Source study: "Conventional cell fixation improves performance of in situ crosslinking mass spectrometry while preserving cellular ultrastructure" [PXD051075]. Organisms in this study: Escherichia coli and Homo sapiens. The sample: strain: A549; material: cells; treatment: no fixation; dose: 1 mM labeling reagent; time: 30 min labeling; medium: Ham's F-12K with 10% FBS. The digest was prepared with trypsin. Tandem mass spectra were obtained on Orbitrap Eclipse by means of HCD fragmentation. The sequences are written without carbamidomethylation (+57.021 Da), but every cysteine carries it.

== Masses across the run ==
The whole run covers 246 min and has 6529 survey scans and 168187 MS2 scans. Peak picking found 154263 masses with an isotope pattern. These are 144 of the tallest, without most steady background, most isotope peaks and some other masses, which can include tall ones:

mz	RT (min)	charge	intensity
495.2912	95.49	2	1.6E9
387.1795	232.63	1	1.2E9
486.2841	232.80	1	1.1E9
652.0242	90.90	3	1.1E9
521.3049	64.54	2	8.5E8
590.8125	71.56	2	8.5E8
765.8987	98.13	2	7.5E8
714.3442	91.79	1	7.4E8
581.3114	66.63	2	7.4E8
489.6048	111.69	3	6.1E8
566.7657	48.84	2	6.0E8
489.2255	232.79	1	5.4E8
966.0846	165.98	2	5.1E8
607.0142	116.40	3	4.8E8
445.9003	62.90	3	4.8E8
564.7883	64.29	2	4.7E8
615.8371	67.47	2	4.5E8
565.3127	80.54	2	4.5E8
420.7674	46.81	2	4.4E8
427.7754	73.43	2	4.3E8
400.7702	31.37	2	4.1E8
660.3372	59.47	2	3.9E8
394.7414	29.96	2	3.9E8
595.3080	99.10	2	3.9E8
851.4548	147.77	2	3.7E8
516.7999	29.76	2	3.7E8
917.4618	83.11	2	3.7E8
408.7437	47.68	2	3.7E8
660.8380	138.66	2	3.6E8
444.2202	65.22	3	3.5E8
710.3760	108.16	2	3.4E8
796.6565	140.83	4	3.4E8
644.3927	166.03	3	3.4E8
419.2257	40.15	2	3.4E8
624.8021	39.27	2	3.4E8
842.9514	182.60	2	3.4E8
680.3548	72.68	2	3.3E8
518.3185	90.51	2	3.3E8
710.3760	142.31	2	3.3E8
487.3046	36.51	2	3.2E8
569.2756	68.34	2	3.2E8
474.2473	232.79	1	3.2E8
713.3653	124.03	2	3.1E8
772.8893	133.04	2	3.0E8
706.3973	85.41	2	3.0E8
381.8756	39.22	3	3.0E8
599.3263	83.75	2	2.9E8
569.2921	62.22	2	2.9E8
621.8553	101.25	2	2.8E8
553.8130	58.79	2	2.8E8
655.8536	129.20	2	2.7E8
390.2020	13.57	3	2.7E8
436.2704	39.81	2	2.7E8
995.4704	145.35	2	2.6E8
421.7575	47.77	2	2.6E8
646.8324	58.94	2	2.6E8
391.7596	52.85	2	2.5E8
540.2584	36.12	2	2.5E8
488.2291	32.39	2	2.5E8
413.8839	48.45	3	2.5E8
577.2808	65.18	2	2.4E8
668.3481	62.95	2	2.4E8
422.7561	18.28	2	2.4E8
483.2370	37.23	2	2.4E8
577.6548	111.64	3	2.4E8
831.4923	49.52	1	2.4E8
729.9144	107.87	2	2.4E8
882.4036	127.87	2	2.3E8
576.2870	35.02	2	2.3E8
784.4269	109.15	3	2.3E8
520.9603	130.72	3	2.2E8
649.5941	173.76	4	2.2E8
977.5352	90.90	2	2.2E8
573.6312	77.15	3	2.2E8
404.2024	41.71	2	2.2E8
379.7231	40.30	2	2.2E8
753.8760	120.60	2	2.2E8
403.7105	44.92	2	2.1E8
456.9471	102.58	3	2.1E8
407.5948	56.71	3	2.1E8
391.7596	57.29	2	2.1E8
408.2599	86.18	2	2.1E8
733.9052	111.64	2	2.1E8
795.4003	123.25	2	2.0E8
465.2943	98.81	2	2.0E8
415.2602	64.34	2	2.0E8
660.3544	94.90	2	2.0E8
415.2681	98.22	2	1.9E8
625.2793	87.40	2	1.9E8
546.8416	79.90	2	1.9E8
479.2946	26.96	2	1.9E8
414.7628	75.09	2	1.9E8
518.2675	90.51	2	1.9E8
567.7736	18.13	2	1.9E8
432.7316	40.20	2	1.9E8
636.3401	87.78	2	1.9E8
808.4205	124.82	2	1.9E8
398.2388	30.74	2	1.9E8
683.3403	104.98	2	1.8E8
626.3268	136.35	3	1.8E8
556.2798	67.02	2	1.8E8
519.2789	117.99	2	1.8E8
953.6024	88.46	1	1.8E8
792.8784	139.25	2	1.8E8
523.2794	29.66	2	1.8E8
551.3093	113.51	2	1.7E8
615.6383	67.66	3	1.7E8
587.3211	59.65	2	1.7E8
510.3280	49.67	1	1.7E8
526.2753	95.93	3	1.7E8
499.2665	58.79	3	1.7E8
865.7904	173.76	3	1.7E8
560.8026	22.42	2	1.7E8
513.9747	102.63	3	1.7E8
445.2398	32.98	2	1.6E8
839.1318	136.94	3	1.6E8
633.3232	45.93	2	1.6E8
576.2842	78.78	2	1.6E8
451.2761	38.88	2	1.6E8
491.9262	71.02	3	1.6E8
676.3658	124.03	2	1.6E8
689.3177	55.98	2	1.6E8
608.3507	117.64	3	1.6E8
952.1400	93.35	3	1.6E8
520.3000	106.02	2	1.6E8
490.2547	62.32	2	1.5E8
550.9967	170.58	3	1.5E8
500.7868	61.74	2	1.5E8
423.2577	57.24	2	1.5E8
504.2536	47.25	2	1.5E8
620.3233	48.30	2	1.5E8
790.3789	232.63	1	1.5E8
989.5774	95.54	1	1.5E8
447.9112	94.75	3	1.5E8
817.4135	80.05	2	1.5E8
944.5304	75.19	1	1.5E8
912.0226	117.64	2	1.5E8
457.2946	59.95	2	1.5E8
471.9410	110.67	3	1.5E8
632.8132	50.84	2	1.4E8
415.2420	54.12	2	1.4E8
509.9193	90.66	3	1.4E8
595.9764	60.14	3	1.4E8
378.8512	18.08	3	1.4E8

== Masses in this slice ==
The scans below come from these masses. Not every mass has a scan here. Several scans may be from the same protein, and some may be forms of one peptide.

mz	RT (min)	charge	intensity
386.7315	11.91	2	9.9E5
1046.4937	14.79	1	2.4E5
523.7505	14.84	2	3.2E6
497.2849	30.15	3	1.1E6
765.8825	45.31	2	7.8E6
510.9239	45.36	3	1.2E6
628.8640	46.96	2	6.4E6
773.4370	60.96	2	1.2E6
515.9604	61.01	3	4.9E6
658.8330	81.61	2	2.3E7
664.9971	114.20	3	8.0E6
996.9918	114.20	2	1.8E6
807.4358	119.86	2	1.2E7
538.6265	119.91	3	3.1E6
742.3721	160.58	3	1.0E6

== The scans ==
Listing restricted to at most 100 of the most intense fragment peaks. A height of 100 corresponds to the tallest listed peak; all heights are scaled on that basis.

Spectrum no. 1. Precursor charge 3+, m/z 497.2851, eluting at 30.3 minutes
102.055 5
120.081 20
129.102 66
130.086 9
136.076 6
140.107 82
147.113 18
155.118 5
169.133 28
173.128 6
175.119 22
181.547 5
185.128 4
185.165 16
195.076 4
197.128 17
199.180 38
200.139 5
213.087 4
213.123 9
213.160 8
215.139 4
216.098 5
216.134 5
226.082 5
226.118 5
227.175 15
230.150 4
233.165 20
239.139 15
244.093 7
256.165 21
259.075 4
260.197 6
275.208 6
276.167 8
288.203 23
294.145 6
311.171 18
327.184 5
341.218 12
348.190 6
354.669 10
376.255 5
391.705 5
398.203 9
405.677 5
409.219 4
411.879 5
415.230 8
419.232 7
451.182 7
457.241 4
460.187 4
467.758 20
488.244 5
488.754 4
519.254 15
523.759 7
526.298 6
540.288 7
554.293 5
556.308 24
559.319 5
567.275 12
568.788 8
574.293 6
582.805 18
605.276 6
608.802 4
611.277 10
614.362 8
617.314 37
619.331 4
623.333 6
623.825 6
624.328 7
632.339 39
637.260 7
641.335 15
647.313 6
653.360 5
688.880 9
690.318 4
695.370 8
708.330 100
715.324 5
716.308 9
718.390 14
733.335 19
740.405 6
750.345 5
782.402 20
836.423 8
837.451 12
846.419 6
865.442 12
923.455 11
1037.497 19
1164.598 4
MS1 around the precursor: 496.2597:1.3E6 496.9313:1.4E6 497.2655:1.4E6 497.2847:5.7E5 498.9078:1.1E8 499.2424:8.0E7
Ranking:
1. LLVGNKCDLTTKK - very strong, 99%
Fragment annotation:
m/z 129.102: y1-H2O
m/z 632.339: y11^2
m/z 199.180: a2
m/z 147.113: y1
m/z 582.805: y10^2
m/z 227.175: b2
m/z 865.442: y7
m/z 688.880: y12^2
m/z 130.086: y1-NH3
m/z 624.328: y11-NH3^2 isotope
m/z 623.333: y11-H2O^2
m/z 574.293: y10-NH3^2
m/z 275.208: y2
m/z 623.825: y11-NH3^2
m/z 554.293: y9^2
m/z 376.255: y3
m/z 1164.598: y10
m/z 230.150: y4-H2O^2

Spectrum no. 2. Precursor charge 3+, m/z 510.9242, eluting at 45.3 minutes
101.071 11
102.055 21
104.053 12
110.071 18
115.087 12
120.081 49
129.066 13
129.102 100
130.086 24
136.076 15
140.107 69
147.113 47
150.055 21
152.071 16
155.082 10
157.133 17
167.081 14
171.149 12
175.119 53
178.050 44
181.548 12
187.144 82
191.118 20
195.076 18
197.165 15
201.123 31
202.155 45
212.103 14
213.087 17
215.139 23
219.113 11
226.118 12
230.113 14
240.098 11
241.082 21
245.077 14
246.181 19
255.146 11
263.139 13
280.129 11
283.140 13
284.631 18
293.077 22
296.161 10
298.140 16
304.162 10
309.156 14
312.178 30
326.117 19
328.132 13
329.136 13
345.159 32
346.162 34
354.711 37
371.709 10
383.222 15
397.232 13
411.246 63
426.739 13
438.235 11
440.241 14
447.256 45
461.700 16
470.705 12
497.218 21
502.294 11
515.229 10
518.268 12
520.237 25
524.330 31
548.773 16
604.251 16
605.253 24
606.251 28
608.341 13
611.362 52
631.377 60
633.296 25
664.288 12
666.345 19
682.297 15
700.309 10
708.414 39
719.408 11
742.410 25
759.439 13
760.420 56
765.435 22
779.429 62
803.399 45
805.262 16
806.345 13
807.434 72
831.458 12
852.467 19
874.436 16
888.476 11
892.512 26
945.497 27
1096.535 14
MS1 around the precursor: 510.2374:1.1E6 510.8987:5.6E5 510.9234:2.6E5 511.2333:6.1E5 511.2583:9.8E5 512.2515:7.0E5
Ranking:
1. MGPGATAGGAEK(+56.03)SNVK - strong, 90%
Fragment annotation:
m/z 129.102: y1-H2O
m/z 631.377: y5
m/z 760.420: y6
m/z 147.113: y1
m/z 447.256: y4
m/z 945.497: y9
m/z 742.410: y6-H2O
m/z 130.086: y1-NH3
m/z 497.218: b6-H2O
m/z 102.055: immonium E
m/z 246.181: y2
m/z 682.297: b9-H2O
m/z 104.053: immonium M
m/z 831.458: y7
m/z 888.476: y8
m/z 700.309: b9
m/z 371.709: y6-H2O^2
m/z 515.229: b6

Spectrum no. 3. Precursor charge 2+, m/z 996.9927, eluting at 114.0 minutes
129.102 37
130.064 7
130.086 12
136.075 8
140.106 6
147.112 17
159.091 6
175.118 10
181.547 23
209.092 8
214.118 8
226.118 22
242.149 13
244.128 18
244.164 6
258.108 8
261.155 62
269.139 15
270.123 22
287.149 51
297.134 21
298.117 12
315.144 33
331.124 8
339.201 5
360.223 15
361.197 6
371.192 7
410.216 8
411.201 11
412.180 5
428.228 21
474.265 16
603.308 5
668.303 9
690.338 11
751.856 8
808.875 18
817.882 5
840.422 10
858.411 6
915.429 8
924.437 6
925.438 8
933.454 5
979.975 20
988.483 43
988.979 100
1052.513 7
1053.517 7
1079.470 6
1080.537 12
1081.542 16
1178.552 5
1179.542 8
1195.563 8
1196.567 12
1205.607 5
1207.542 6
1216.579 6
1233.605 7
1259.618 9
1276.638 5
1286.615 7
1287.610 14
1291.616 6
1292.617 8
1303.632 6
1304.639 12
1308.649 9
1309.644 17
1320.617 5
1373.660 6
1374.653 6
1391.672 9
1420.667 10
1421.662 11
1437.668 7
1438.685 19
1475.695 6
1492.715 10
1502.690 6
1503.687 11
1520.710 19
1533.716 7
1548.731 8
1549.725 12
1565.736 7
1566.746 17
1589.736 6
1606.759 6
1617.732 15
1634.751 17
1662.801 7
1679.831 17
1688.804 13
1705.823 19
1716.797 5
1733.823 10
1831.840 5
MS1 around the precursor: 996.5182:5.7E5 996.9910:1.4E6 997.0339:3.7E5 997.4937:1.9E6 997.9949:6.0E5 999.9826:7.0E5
Ranking:
1. QWLQEIDRYASENVNK - very strong, 99%
Fragment annotation:
m/z 988.979: p-NH3^2 isotope
m/z 261.155: y2
m/z 287.149: a2
m/z 988.483: p-NH3^2
m/z 129.102: y1-H2O
m/z 315.144: b2
m/z 428.228: b3
m/z 297.134: b2-H2O
m/z 244.128: y2-NH3
m/z 808.875: b13-NH3^2
m/z 147.112: y1
m/z 1081.542: y9 isotope
m/z 474.265: y4
m/z 360.223: y3
m/z 242.149: int LQ
m/z 298.117: b2-NH3
m/z 1080.537: y9
m/z 1549.725: y13-NH3 isotope
m/z 130.086: y1-NH3
m/z 411.201: b3-NH3
m/z 690.338: y6
m/z 1421.662: y12-NH3 isotope
m/z 1420.667: y12-NH3
m/z 1308.649: y11
m/z 668.303: b5-NH3
m/z 136.075: immonium Y
m/z 331.124: int SEN
m/z 1548.731: y13-NH3
m/z 1292.617: y11-NH3 isotope
m/z 258.108: int QE
m/z 214.118: int NV
m/z 410.216: b3-H2O
m/z 1195.563: y10
m/z 915.429: b15-NH3^2
m/z 371.192: int LQE
m/z 1286.615: b10-NH3
m/z 1053.517: b8-NH3 isotope
m/z 1052.513: b8-NH3
m/z 1565.736: y13
m/z 1291.616: y11-NH3
m/z 1502.690: b12-NH3
m/z 159.091: immonium W
m/z 1303.632: b10
m/z 924.437: y8
m/z 603.308: y5

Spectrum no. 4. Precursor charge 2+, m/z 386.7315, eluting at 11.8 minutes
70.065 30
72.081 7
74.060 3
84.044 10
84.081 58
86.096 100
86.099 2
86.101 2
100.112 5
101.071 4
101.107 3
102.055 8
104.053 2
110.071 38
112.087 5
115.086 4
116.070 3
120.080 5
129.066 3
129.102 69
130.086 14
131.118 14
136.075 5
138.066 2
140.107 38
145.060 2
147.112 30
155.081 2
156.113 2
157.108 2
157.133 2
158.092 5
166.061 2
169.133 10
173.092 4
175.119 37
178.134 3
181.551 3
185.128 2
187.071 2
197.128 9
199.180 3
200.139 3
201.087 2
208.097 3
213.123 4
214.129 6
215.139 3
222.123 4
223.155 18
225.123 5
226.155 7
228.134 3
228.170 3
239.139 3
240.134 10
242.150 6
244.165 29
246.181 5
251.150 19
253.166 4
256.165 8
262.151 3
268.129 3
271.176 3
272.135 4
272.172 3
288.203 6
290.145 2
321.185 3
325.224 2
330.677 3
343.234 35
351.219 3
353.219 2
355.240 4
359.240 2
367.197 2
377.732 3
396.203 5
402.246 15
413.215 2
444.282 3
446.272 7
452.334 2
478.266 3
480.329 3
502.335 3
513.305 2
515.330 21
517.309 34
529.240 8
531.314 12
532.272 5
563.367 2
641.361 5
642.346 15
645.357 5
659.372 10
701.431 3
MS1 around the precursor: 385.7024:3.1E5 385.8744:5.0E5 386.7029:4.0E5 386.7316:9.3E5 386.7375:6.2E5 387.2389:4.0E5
Ranking:
1. IQSTPVK - very strong, 99%
Fragment annotation:
m/z 86.096: immonium L/I
m/z 129.102: y1-H2O
m/z 84.081: immonium K-NH3
m/z 343.234: y3
m/z 70.065: immonium P
m/z 147.112: y1
m/z 642.346: y6-NH3
m/z 130.086: y1-NH3
m/z 531.314: y5
m/z 659.372: y6
m/z 84.044: immonium Q-NH3
m/z 72.081: immonium V
m/z 242.150: b2
m/z 214.129: y4-NH3^2
m/z 641.361: y6-H2O
m/z 246.181: y2
m/z 225.123: b2-NH3
m/z 101.071: immonium Q
m/z 228.170: y2-H2O
m/z 101.107: immonium K
m/z 321.185: y6-H2O^2
m/z 444.282: y4
m/z 74.060: immonium T
m/z 325.224: y3-H2O
m/z 513.305: y5-H2O

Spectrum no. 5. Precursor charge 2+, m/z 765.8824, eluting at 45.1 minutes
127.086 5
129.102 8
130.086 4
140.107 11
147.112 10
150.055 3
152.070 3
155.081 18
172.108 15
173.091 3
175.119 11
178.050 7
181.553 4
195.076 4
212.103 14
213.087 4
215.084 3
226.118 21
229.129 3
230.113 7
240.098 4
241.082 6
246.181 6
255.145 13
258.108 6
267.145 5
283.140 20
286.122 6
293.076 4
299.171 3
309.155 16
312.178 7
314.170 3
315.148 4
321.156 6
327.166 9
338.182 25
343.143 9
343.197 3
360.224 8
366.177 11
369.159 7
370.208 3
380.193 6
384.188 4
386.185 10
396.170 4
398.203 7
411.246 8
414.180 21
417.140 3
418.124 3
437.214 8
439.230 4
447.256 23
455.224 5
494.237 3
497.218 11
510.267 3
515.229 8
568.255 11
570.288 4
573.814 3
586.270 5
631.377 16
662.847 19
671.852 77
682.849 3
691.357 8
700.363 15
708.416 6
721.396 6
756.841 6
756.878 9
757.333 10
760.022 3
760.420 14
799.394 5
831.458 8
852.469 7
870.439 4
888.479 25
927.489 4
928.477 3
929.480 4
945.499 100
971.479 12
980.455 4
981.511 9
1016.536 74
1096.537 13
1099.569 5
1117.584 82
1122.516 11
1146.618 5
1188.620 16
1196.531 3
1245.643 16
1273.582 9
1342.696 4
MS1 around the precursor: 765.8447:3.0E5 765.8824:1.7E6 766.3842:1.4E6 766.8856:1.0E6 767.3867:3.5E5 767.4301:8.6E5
Same neutral mass as scan 2, at another charge and at about the same time. Shared peaks include that scan's y1, y2, y4, y5, y6, y7, y8 and y9.
Ranking:
1. MGPGATAGGAEK(+56.03)SNVK - strong, 90%
Fragment annotation:
m/z 945.499: y9
m/z 1117.584: y11
m/z 671.852: y14^2
m/z 1016.536: y10
m/z 888.479: y8
m/z 447.256: y4
m/z 414.180: b5
m/z 226.118: int PGA
m/z 283.140: int GPGA
m/z 662.847: y14-H2O^2
m/z 155.081: int GP
m/z 631.377: y5
m/z 1245.643: y13
m/z 1188.620: y12
m/z 700.363: y15^2
m/z 212.103: int GPG
m/z 760.420: y6
m/z 497.218: b6-H2O
m/z 568.255: b7-H2O
m/z 147.112: y1
m/z 386.185: a5
m/z 756.878: p-H2O^2
m/z 343.143: b4
m/z 327.166: int PGAT
m/z 129.102: y1-H2O
m/z 691.357: y15-H2O^2
m/z 515.229: b6
m/z 360.224: y3
m/z 831.458: y7
m/z 398.203: int PGATA
m/z 230.113: int GAT
m/z 246.181: y2
m/z 258.108: int GAE
m/z 286.122: b3
m/z 127.086: int GP-CO
m/z 1099.569: y11-H2O
m/z 586.270: b7
m/z 455.224: int PGATAG
m/z 240.098: int GAE-H2O
m/z 130.086: y1-NH3
m/z 396.170: b5-H2O
m/z 315.148: a4
m/z 1342.696: y14
m/z 927.489: y9-H2O
m/z 314.170: int EK(+56.03)
m/z 343.197: y3-NH3
m/z 173.091: int AT
m/z 928.477: y9-NH3

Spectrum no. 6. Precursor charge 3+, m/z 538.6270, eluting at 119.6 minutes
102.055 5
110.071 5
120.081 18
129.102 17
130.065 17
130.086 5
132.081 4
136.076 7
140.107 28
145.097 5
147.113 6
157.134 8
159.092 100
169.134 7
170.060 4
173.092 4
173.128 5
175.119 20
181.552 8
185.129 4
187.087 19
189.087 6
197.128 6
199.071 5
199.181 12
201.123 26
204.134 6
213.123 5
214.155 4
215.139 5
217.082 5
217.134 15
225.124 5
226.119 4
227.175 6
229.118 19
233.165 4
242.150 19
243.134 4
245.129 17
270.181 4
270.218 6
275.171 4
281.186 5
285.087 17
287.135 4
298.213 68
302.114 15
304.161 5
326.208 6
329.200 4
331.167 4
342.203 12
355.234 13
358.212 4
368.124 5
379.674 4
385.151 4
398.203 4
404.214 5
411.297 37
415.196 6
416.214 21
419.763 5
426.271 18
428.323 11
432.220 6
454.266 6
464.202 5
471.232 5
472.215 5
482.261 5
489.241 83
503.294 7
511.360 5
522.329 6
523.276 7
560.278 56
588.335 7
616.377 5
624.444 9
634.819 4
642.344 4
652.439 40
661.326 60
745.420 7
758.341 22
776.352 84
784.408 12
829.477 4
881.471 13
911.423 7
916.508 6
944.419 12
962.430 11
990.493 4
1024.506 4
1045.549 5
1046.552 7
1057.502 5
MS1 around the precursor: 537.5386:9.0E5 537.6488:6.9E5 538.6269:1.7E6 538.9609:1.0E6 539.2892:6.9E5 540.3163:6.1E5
Ranking:
1. IK(+56.03)LQIWDTAGQER - strong, 90%
Fragment annotation:
m/z 159.092: immonium W
m/z 776.352: y7
m/z 489.241: y4
m/z 298.213: b2
m/z 661.326: y6
m/z 560.278: y5
m/z 652.439: b5
m/z 411.297: b3
m/z 758.341: y7-H2O
m/z 175.119: y1
m/z 242.150: int LQ
m/z 426.271: int K(+56.03)LQ
m/z 302.114: int WD
m/z 355.234: int LQI
m/z 944.419: y8-H2O
m/z 962.430: y8
m/z 624.444: a5
m/z 415.196: y3-NH3
m/z 189.087: int DT-CO
m/z 522.329: b4-NH3
m/z 270.218: a2
m/z 432.220: y3
m/z 217.082: int DT
m/z 472.215: y4-NH3
m/z 145.097: int TA-CO
m/z 199.071: int DT-H2O
m/z 419.763: b6^2
m/z 281.186: b2-NH3
m/z 1057.502: y9-H2O
m/z 471.232: y4-H2O
m/z 304.161: y2
m/z 102.055: immonium E
m/z 214.155: int LQ-CO
m/z 287.135: y2-NH3
m/z 270.181: b4^2
m/z 331.167: y6^2
m/z 173.092: int TA
m/z 379.674: y7-H2O^2

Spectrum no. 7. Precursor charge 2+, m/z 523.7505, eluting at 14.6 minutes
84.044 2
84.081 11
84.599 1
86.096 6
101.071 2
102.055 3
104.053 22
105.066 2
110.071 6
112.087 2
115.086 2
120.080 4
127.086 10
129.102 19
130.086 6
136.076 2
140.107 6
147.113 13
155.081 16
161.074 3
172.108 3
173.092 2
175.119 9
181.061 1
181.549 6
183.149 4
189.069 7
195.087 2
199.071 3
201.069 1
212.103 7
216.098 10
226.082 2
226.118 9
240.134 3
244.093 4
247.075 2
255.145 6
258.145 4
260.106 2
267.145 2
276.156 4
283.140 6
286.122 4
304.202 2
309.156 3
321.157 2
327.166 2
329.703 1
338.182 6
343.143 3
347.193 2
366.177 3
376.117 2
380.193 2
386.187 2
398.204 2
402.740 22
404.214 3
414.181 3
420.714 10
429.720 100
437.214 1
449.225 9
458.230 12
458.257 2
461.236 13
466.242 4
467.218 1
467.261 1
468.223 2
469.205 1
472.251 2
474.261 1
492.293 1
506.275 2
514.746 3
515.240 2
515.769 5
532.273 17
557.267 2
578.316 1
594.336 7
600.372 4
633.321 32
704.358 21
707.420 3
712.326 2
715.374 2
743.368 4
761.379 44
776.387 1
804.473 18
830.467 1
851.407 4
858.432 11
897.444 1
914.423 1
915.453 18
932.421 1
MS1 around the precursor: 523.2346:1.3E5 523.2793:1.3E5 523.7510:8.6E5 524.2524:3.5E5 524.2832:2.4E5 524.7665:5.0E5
Compared with scan 5, this peptide measures about 484.26 Da lighter. Shared peaks include scan 5's b3, b4, b5 and y1. Shifted by that mass: that scan's y6 to 276.156 (y2 here), y7 to 347.193 (y3 here), y8 to 404.214 (y4 here), y9 to 461.236 (y5 here), y10 to 532.273 (y6 here).
Ranking:
1. MGPGATAGGAEK - very strong, 99%
Fragment annotation:
m/z 429.720: y10^2
m/z 761.379: y9
m/z 633.321: y7
m/z 104.053: immonium M
m/z 704.358: y8
m/z 129.102: y1-H2O
m/z 915.453: y11
m/z 532.273: y6
m/z 155.081: int GP
m/z 147.113: y1
m/z 461.236: y5
m/z 458.230: y11^2
m/z 858.432: y10
m/z 84.081: immonium K-NH3
m/z 127.086: int GP-CO
m/z 420.714: y10-H2O^2
m/z 449.225: y11-H2O^2
m/z 226.118: int PGA
m/z 189.069: b2
m/z 212.103: int GPG
m/z 130.086: y1-NH3
m/z 283.140: int GPGA
m/z 276.156: y2
m/z 743.368: y9-H2O
m/z 258.145: y2-H2O
m/z 286.122: b3
m/z 414.181: b5
m/z 102.055: immonium E
m/z 404.214: y4
m/z 161.074: a2
m/z 514.746: p-H2O^2
m/z 343.143: b4
m/z 84.044: immonium E-H2O
m/z 327.166: int PGAT
m/z 347.193: y3
m/z 173.092: int AT
m/z 515.240: p-NH3^2
m/z 386.187: a5
m/z 398.204: int PGATA
m/z 897.444: y11-H2O

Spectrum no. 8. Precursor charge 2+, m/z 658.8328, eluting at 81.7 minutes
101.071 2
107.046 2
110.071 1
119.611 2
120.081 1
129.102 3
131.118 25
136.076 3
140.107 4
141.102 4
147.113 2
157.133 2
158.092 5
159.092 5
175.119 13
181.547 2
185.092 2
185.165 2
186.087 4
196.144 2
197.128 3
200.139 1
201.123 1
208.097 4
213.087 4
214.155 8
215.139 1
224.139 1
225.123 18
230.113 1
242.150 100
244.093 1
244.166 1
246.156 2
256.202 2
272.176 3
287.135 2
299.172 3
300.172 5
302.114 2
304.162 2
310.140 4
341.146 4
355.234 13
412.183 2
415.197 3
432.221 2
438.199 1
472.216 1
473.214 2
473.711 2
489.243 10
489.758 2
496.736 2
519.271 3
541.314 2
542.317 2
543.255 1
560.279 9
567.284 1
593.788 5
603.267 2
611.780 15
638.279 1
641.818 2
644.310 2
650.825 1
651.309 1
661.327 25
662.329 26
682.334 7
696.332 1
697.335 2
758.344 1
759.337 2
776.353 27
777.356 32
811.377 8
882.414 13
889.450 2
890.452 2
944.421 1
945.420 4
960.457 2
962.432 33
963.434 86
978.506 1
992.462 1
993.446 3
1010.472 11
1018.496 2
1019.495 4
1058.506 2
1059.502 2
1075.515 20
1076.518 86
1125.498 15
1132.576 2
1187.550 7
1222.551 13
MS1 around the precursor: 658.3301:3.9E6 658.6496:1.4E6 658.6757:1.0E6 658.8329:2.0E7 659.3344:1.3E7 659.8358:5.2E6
Ranking:
1. LQIWDTAGQER - weak, 50%
2. LQLWDTAGQER - weak, 50%
Fragment annotation for the first candidate:
m/z 242.150: b2
m/z 962.432: y8
m/z 776.353: y7
m/z 661.327: y6
m/z 1075.515: y9
m/z 225.123: b2-NH3
m/z 355.234: b3
m/z 175.119: y1
m/z 489.243: y4
m/z 560.279: y5
m/z 214.155: a2
m/z 159.092: immonium W
m/z 158.092: y1-NH3
m/z 300.172: int IW
m/z 186.087: int GQ
m/z 272.176: int IW-CO
m/z 415.197: y3-NH3
m/z 304.162: y2
m/z 302.114: int WD
m/z 101.071: immonium Q
m/z 541.314: b4
m/z 287.135: y2-NH3
m/z 432.221: y3
m/z 944.421: y8-H2O
m/z 472.216: y4-NH3
m/z 543.255: y5-NH3
m/z 758.344: y7-H2O
m/z 224.139: b2-H2O
m/z 230.113: int TAG

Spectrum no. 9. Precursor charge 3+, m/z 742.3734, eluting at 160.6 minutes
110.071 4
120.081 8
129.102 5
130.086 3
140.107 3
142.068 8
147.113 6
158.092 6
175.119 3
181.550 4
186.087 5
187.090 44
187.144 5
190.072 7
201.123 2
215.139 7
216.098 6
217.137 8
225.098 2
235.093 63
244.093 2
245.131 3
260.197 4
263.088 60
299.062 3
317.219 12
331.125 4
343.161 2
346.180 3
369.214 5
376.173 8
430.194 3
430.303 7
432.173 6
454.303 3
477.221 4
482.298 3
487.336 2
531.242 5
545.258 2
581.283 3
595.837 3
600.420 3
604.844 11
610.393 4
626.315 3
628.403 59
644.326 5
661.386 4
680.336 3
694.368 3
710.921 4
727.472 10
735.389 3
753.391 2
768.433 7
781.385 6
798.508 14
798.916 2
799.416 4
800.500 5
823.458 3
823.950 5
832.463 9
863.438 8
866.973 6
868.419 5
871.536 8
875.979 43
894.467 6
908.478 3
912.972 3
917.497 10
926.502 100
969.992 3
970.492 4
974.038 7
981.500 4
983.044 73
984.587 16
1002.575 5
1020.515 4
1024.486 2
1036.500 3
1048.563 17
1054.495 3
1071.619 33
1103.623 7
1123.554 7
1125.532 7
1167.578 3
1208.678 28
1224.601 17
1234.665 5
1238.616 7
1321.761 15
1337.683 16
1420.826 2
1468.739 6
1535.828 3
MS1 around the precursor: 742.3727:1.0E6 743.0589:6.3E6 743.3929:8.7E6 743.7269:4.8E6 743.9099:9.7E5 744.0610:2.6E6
Ranking:
1. NATNVEQSFMTMAAEIK(+56.03)KR - very weak, 20%
2. NATNVEQSFMTMAAEIKK(+56.03)R - very weak, 15%
Fragment annotation for the first candidate:
m/z 120.081: immonium F
m/z 871.536: y7
m/z 863.438: y14^2
m/z 1103.623: y9
m/z 158.092: a2
m/z 800.500: y6
m/z 1002.575: y8
m/z 186.087: b2
m/z 1234.665: y10
m/z 970.492: y16^2 isotope
m/z 1020.515: y17^2
m/z 799.416: y13^2 isotope
m/z 969.992: y16^2
m/z 175.119: y1
m/z 912.972: y15^2
m/z 600.420: y4
m/z 798.916: y13^2
m/z 487.336: y3

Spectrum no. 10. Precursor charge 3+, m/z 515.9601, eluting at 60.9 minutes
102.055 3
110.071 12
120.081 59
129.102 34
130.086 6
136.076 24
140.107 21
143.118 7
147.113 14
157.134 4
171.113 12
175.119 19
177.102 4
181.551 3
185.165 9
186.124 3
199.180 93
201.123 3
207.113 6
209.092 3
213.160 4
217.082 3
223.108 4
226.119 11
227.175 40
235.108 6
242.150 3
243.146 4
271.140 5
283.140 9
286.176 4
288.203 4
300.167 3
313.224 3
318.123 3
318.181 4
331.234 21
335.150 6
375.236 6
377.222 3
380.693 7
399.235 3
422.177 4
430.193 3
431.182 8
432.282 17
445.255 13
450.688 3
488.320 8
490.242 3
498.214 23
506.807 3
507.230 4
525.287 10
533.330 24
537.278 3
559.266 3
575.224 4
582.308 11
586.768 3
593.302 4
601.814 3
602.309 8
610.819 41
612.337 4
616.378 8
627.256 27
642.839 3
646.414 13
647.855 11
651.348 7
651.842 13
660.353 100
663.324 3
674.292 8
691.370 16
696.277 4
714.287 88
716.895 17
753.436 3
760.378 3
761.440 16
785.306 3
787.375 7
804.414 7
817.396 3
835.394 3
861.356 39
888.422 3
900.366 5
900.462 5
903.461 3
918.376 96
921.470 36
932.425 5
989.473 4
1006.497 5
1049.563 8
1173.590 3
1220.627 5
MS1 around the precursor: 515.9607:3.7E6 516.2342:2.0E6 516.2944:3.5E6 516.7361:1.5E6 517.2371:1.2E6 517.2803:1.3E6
Relative to scan 1, this peptide measures about 56.03 Da heavier. Shared peaks include scan 1's b2 and y1. Moved by the same mass, divided by the ion's charge: that scan's y2 to 331.234, y3 to 432.282, y7 to 921.470, y9^2 to 582.308, y10 to 1220.627.
Ranking:
1. LLVGNKCDLTTK(+56.03)K - strong, 90%
Fragment annotation:
m/z 660.353: y11^2
m/z 199.180: a2
m/z 610.819: y10^2
m/z 227.175: b2
m/z 921.470: y7
m/z 129.102: y1-H2O
m/z 533.330: y4
m/z 331.234: y2
m/z 716.895: y12^2
m/z 432.282: y3
m/z 761.440: y6
m/z 147.113: y1
m/z 651.842: y11-NH3^2
m/z 646.414: y5
m/z 582.308: y9^2
m/z 525.287: y8^2
m/z 185.165: int LV-CO
m/z 602.309: y10-NH3^2
m/z 1049.563: y8
m/z 651.348: y11-H2O^2
m/z 130.086: y1-NH3
m/z 271.140: int VGN
m/z 1220.627: y10
m/z 900.462: b8
m/z 286.176: int TK(+56.03)
m/z 243.146: int NK
m/z 213.160: int LV
m/z 399.235: int VGNK
m/z 300.167: int GNK
m/z 601.814: y10-H2O^2
m/z 903.461: y7-H2O
m/z 313.224: y2-H2O

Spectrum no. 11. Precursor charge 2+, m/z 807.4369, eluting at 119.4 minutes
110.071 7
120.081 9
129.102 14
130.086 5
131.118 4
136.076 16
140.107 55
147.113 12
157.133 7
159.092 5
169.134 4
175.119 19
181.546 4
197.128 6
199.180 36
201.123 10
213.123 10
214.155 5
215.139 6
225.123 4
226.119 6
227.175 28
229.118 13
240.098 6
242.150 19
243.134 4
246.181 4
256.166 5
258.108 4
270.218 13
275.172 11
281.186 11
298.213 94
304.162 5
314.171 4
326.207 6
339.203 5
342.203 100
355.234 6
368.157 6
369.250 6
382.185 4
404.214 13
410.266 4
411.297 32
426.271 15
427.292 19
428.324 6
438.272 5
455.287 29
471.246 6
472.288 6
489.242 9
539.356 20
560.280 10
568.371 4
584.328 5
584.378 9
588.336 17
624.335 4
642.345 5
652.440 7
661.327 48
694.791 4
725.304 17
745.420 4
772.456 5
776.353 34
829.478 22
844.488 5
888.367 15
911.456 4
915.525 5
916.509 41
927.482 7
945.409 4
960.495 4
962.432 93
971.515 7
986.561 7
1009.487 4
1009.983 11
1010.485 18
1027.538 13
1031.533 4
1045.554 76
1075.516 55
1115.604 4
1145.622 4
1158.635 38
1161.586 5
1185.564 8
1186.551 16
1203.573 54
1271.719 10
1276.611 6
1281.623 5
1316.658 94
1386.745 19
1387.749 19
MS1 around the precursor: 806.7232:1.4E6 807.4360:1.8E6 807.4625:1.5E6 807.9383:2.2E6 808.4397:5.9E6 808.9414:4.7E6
The same neutral mass as scan 6, at another charge and at about the same time. Recurring here: that scan's b5, y1, y2, y4, y5, y6, y7 and y8.
Ranking:
1. IK(+56.03)LQIWDTAGQER - strong, 90%
Fragment annotation:
m/z 1316.658: y11
m/z 298.213: b2
m/z 962.432: y8
m/z 1075.516: y9
m/z 1203.573: y10
m/z 661.327: y6
m/z 776.353: y7
m/z 411.297: b3
m/z 539.356: b4
m/z 175.119: y1
m/z 1186.551: y10-NH3
m/z 426.271: int K(+56.03)LQ
m/z 270.218: a2
m/z 281.186: b2-NH3
m/z 560.280: y5
m/z 489.242: y4
m/z 1185.564: y10-H2O
m/z 652.440: b5
m/z 355.234: int LQI
m/z 159.092: immonium W
m/z 304.162: y2
m/z 945.409: y8-NH3

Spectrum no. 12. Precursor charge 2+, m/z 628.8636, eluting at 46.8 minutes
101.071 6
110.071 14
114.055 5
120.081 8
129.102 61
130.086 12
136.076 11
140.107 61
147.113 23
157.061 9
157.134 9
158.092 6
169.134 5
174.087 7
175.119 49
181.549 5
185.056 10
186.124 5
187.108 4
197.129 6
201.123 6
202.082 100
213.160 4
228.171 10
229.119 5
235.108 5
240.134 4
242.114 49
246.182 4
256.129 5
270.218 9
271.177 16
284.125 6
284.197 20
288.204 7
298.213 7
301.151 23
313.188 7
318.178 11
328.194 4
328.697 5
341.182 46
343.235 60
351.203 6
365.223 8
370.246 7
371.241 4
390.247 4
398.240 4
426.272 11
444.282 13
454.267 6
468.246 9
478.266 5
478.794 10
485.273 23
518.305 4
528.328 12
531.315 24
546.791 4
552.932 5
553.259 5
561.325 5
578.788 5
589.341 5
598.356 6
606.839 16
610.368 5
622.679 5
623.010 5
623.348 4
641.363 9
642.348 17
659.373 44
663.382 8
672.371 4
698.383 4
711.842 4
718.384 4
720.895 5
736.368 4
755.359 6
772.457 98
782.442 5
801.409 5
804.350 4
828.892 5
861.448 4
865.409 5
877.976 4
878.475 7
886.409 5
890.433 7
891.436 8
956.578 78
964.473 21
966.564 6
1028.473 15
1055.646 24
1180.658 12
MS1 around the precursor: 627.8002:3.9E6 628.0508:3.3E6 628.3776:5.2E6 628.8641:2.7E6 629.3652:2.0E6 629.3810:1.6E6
Against scan 4, this peptide measures about 484.26 Da heavier. The peaks in common include scan 4's y1, y2, y3, y4, y5 and y6.
Ranking:
1. SNVK(+56.03)IQSTPVK - strong, 90%
Fragment annotation:
m/z 202.082: b2
m/z 772.457: y7
m/z 956.578: y8
m/z 129.102: y1-H2O
m/z 343.235: y3
m/z 659.373: y6
m/z 1055.646: y9
m/z 531.315: y5
m/z 485.273: b4
m/z 147.113: y1
m/z 301.151: b3
m/z 284.197: int VK(+56.03)
m/z 642.348: y6-NH3
m/z 444.282: y4
m/z 130.086: y1-NH3
m/z 528.328: y9^2
m/z 426.272: y4-H2O
m/z 228.171: y2-H2O
m/z 185.056: b2-NH3
m/z 478.794: y8^2
m/z 468.246: b4-NH3
m/z 270.218: int K(+56.03)I-CO
m/z 641.363: y6-H2O
m/z 298.213: int K(+56.03)I
m/z 174.087: a2
m/z 197.129: int PV
m/z 284.125: b3-NH3
m/z 101.071: immonium Q
m/z 598.356: b5
m/z 169.134: int PV-CO
m/z 398.240: int NVK(+56.03)
m/z 246.182: y2

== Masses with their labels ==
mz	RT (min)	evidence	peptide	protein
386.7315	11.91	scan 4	IQSTPVK	RAB1A
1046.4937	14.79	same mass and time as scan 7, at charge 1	MGPGATAGGAEK	RAB1A
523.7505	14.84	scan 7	MGPGATAGGAEK	RAB1A
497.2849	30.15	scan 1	LLVGNKCDLTTKK	RAB1A
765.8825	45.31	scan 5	MGPGATAGGAEK(+56.03)SNVK	RAB1A
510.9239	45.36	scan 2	MGPGATAGGAEK(+56.03)SNVK	RAB1A
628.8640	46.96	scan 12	SNVK(+56.03)IQSTPVK	RAB1A
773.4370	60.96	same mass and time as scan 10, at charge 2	LLVGNKCDLTTK(+56.03)K	RAB1A
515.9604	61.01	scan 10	LLVGNKCDLTTK(+56.03)K	RAB1A
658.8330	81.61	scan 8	LQIWDTAGQER (I or L uncertain)	RAB1A (or a close relative)
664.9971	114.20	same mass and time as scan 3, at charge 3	QWLQEIDRYASENVNK	RAB1A (or a close relative)
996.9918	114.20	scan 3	QWLQEIDRYASENVNK	RAB1A (or a close relative)
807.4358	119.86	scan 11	IK(+56.03)LQIWDTAGQER	RAB1A (or a close relative)
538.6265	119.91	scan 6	IK(+56.03)LQIWDTAGQER	RAB1A (or a close relative)
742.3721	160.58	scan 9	NATNVEQSFMTMAAEIK(+56.03)KR (only a guess)	RAB1A, if the peptide is right

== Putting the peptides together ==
- Scans 1, 2, 3, 4, 5, 6, 7, 8, 10, 11 and 12: 8 peptides of Ras-related protein Rab-1A (RAB1A, P62820). These scans cover residues 60-72, 104-132 and 176-198 of its 205 residues. 3 of the peptides could also come from a close relative. Scan 9 may belong here too.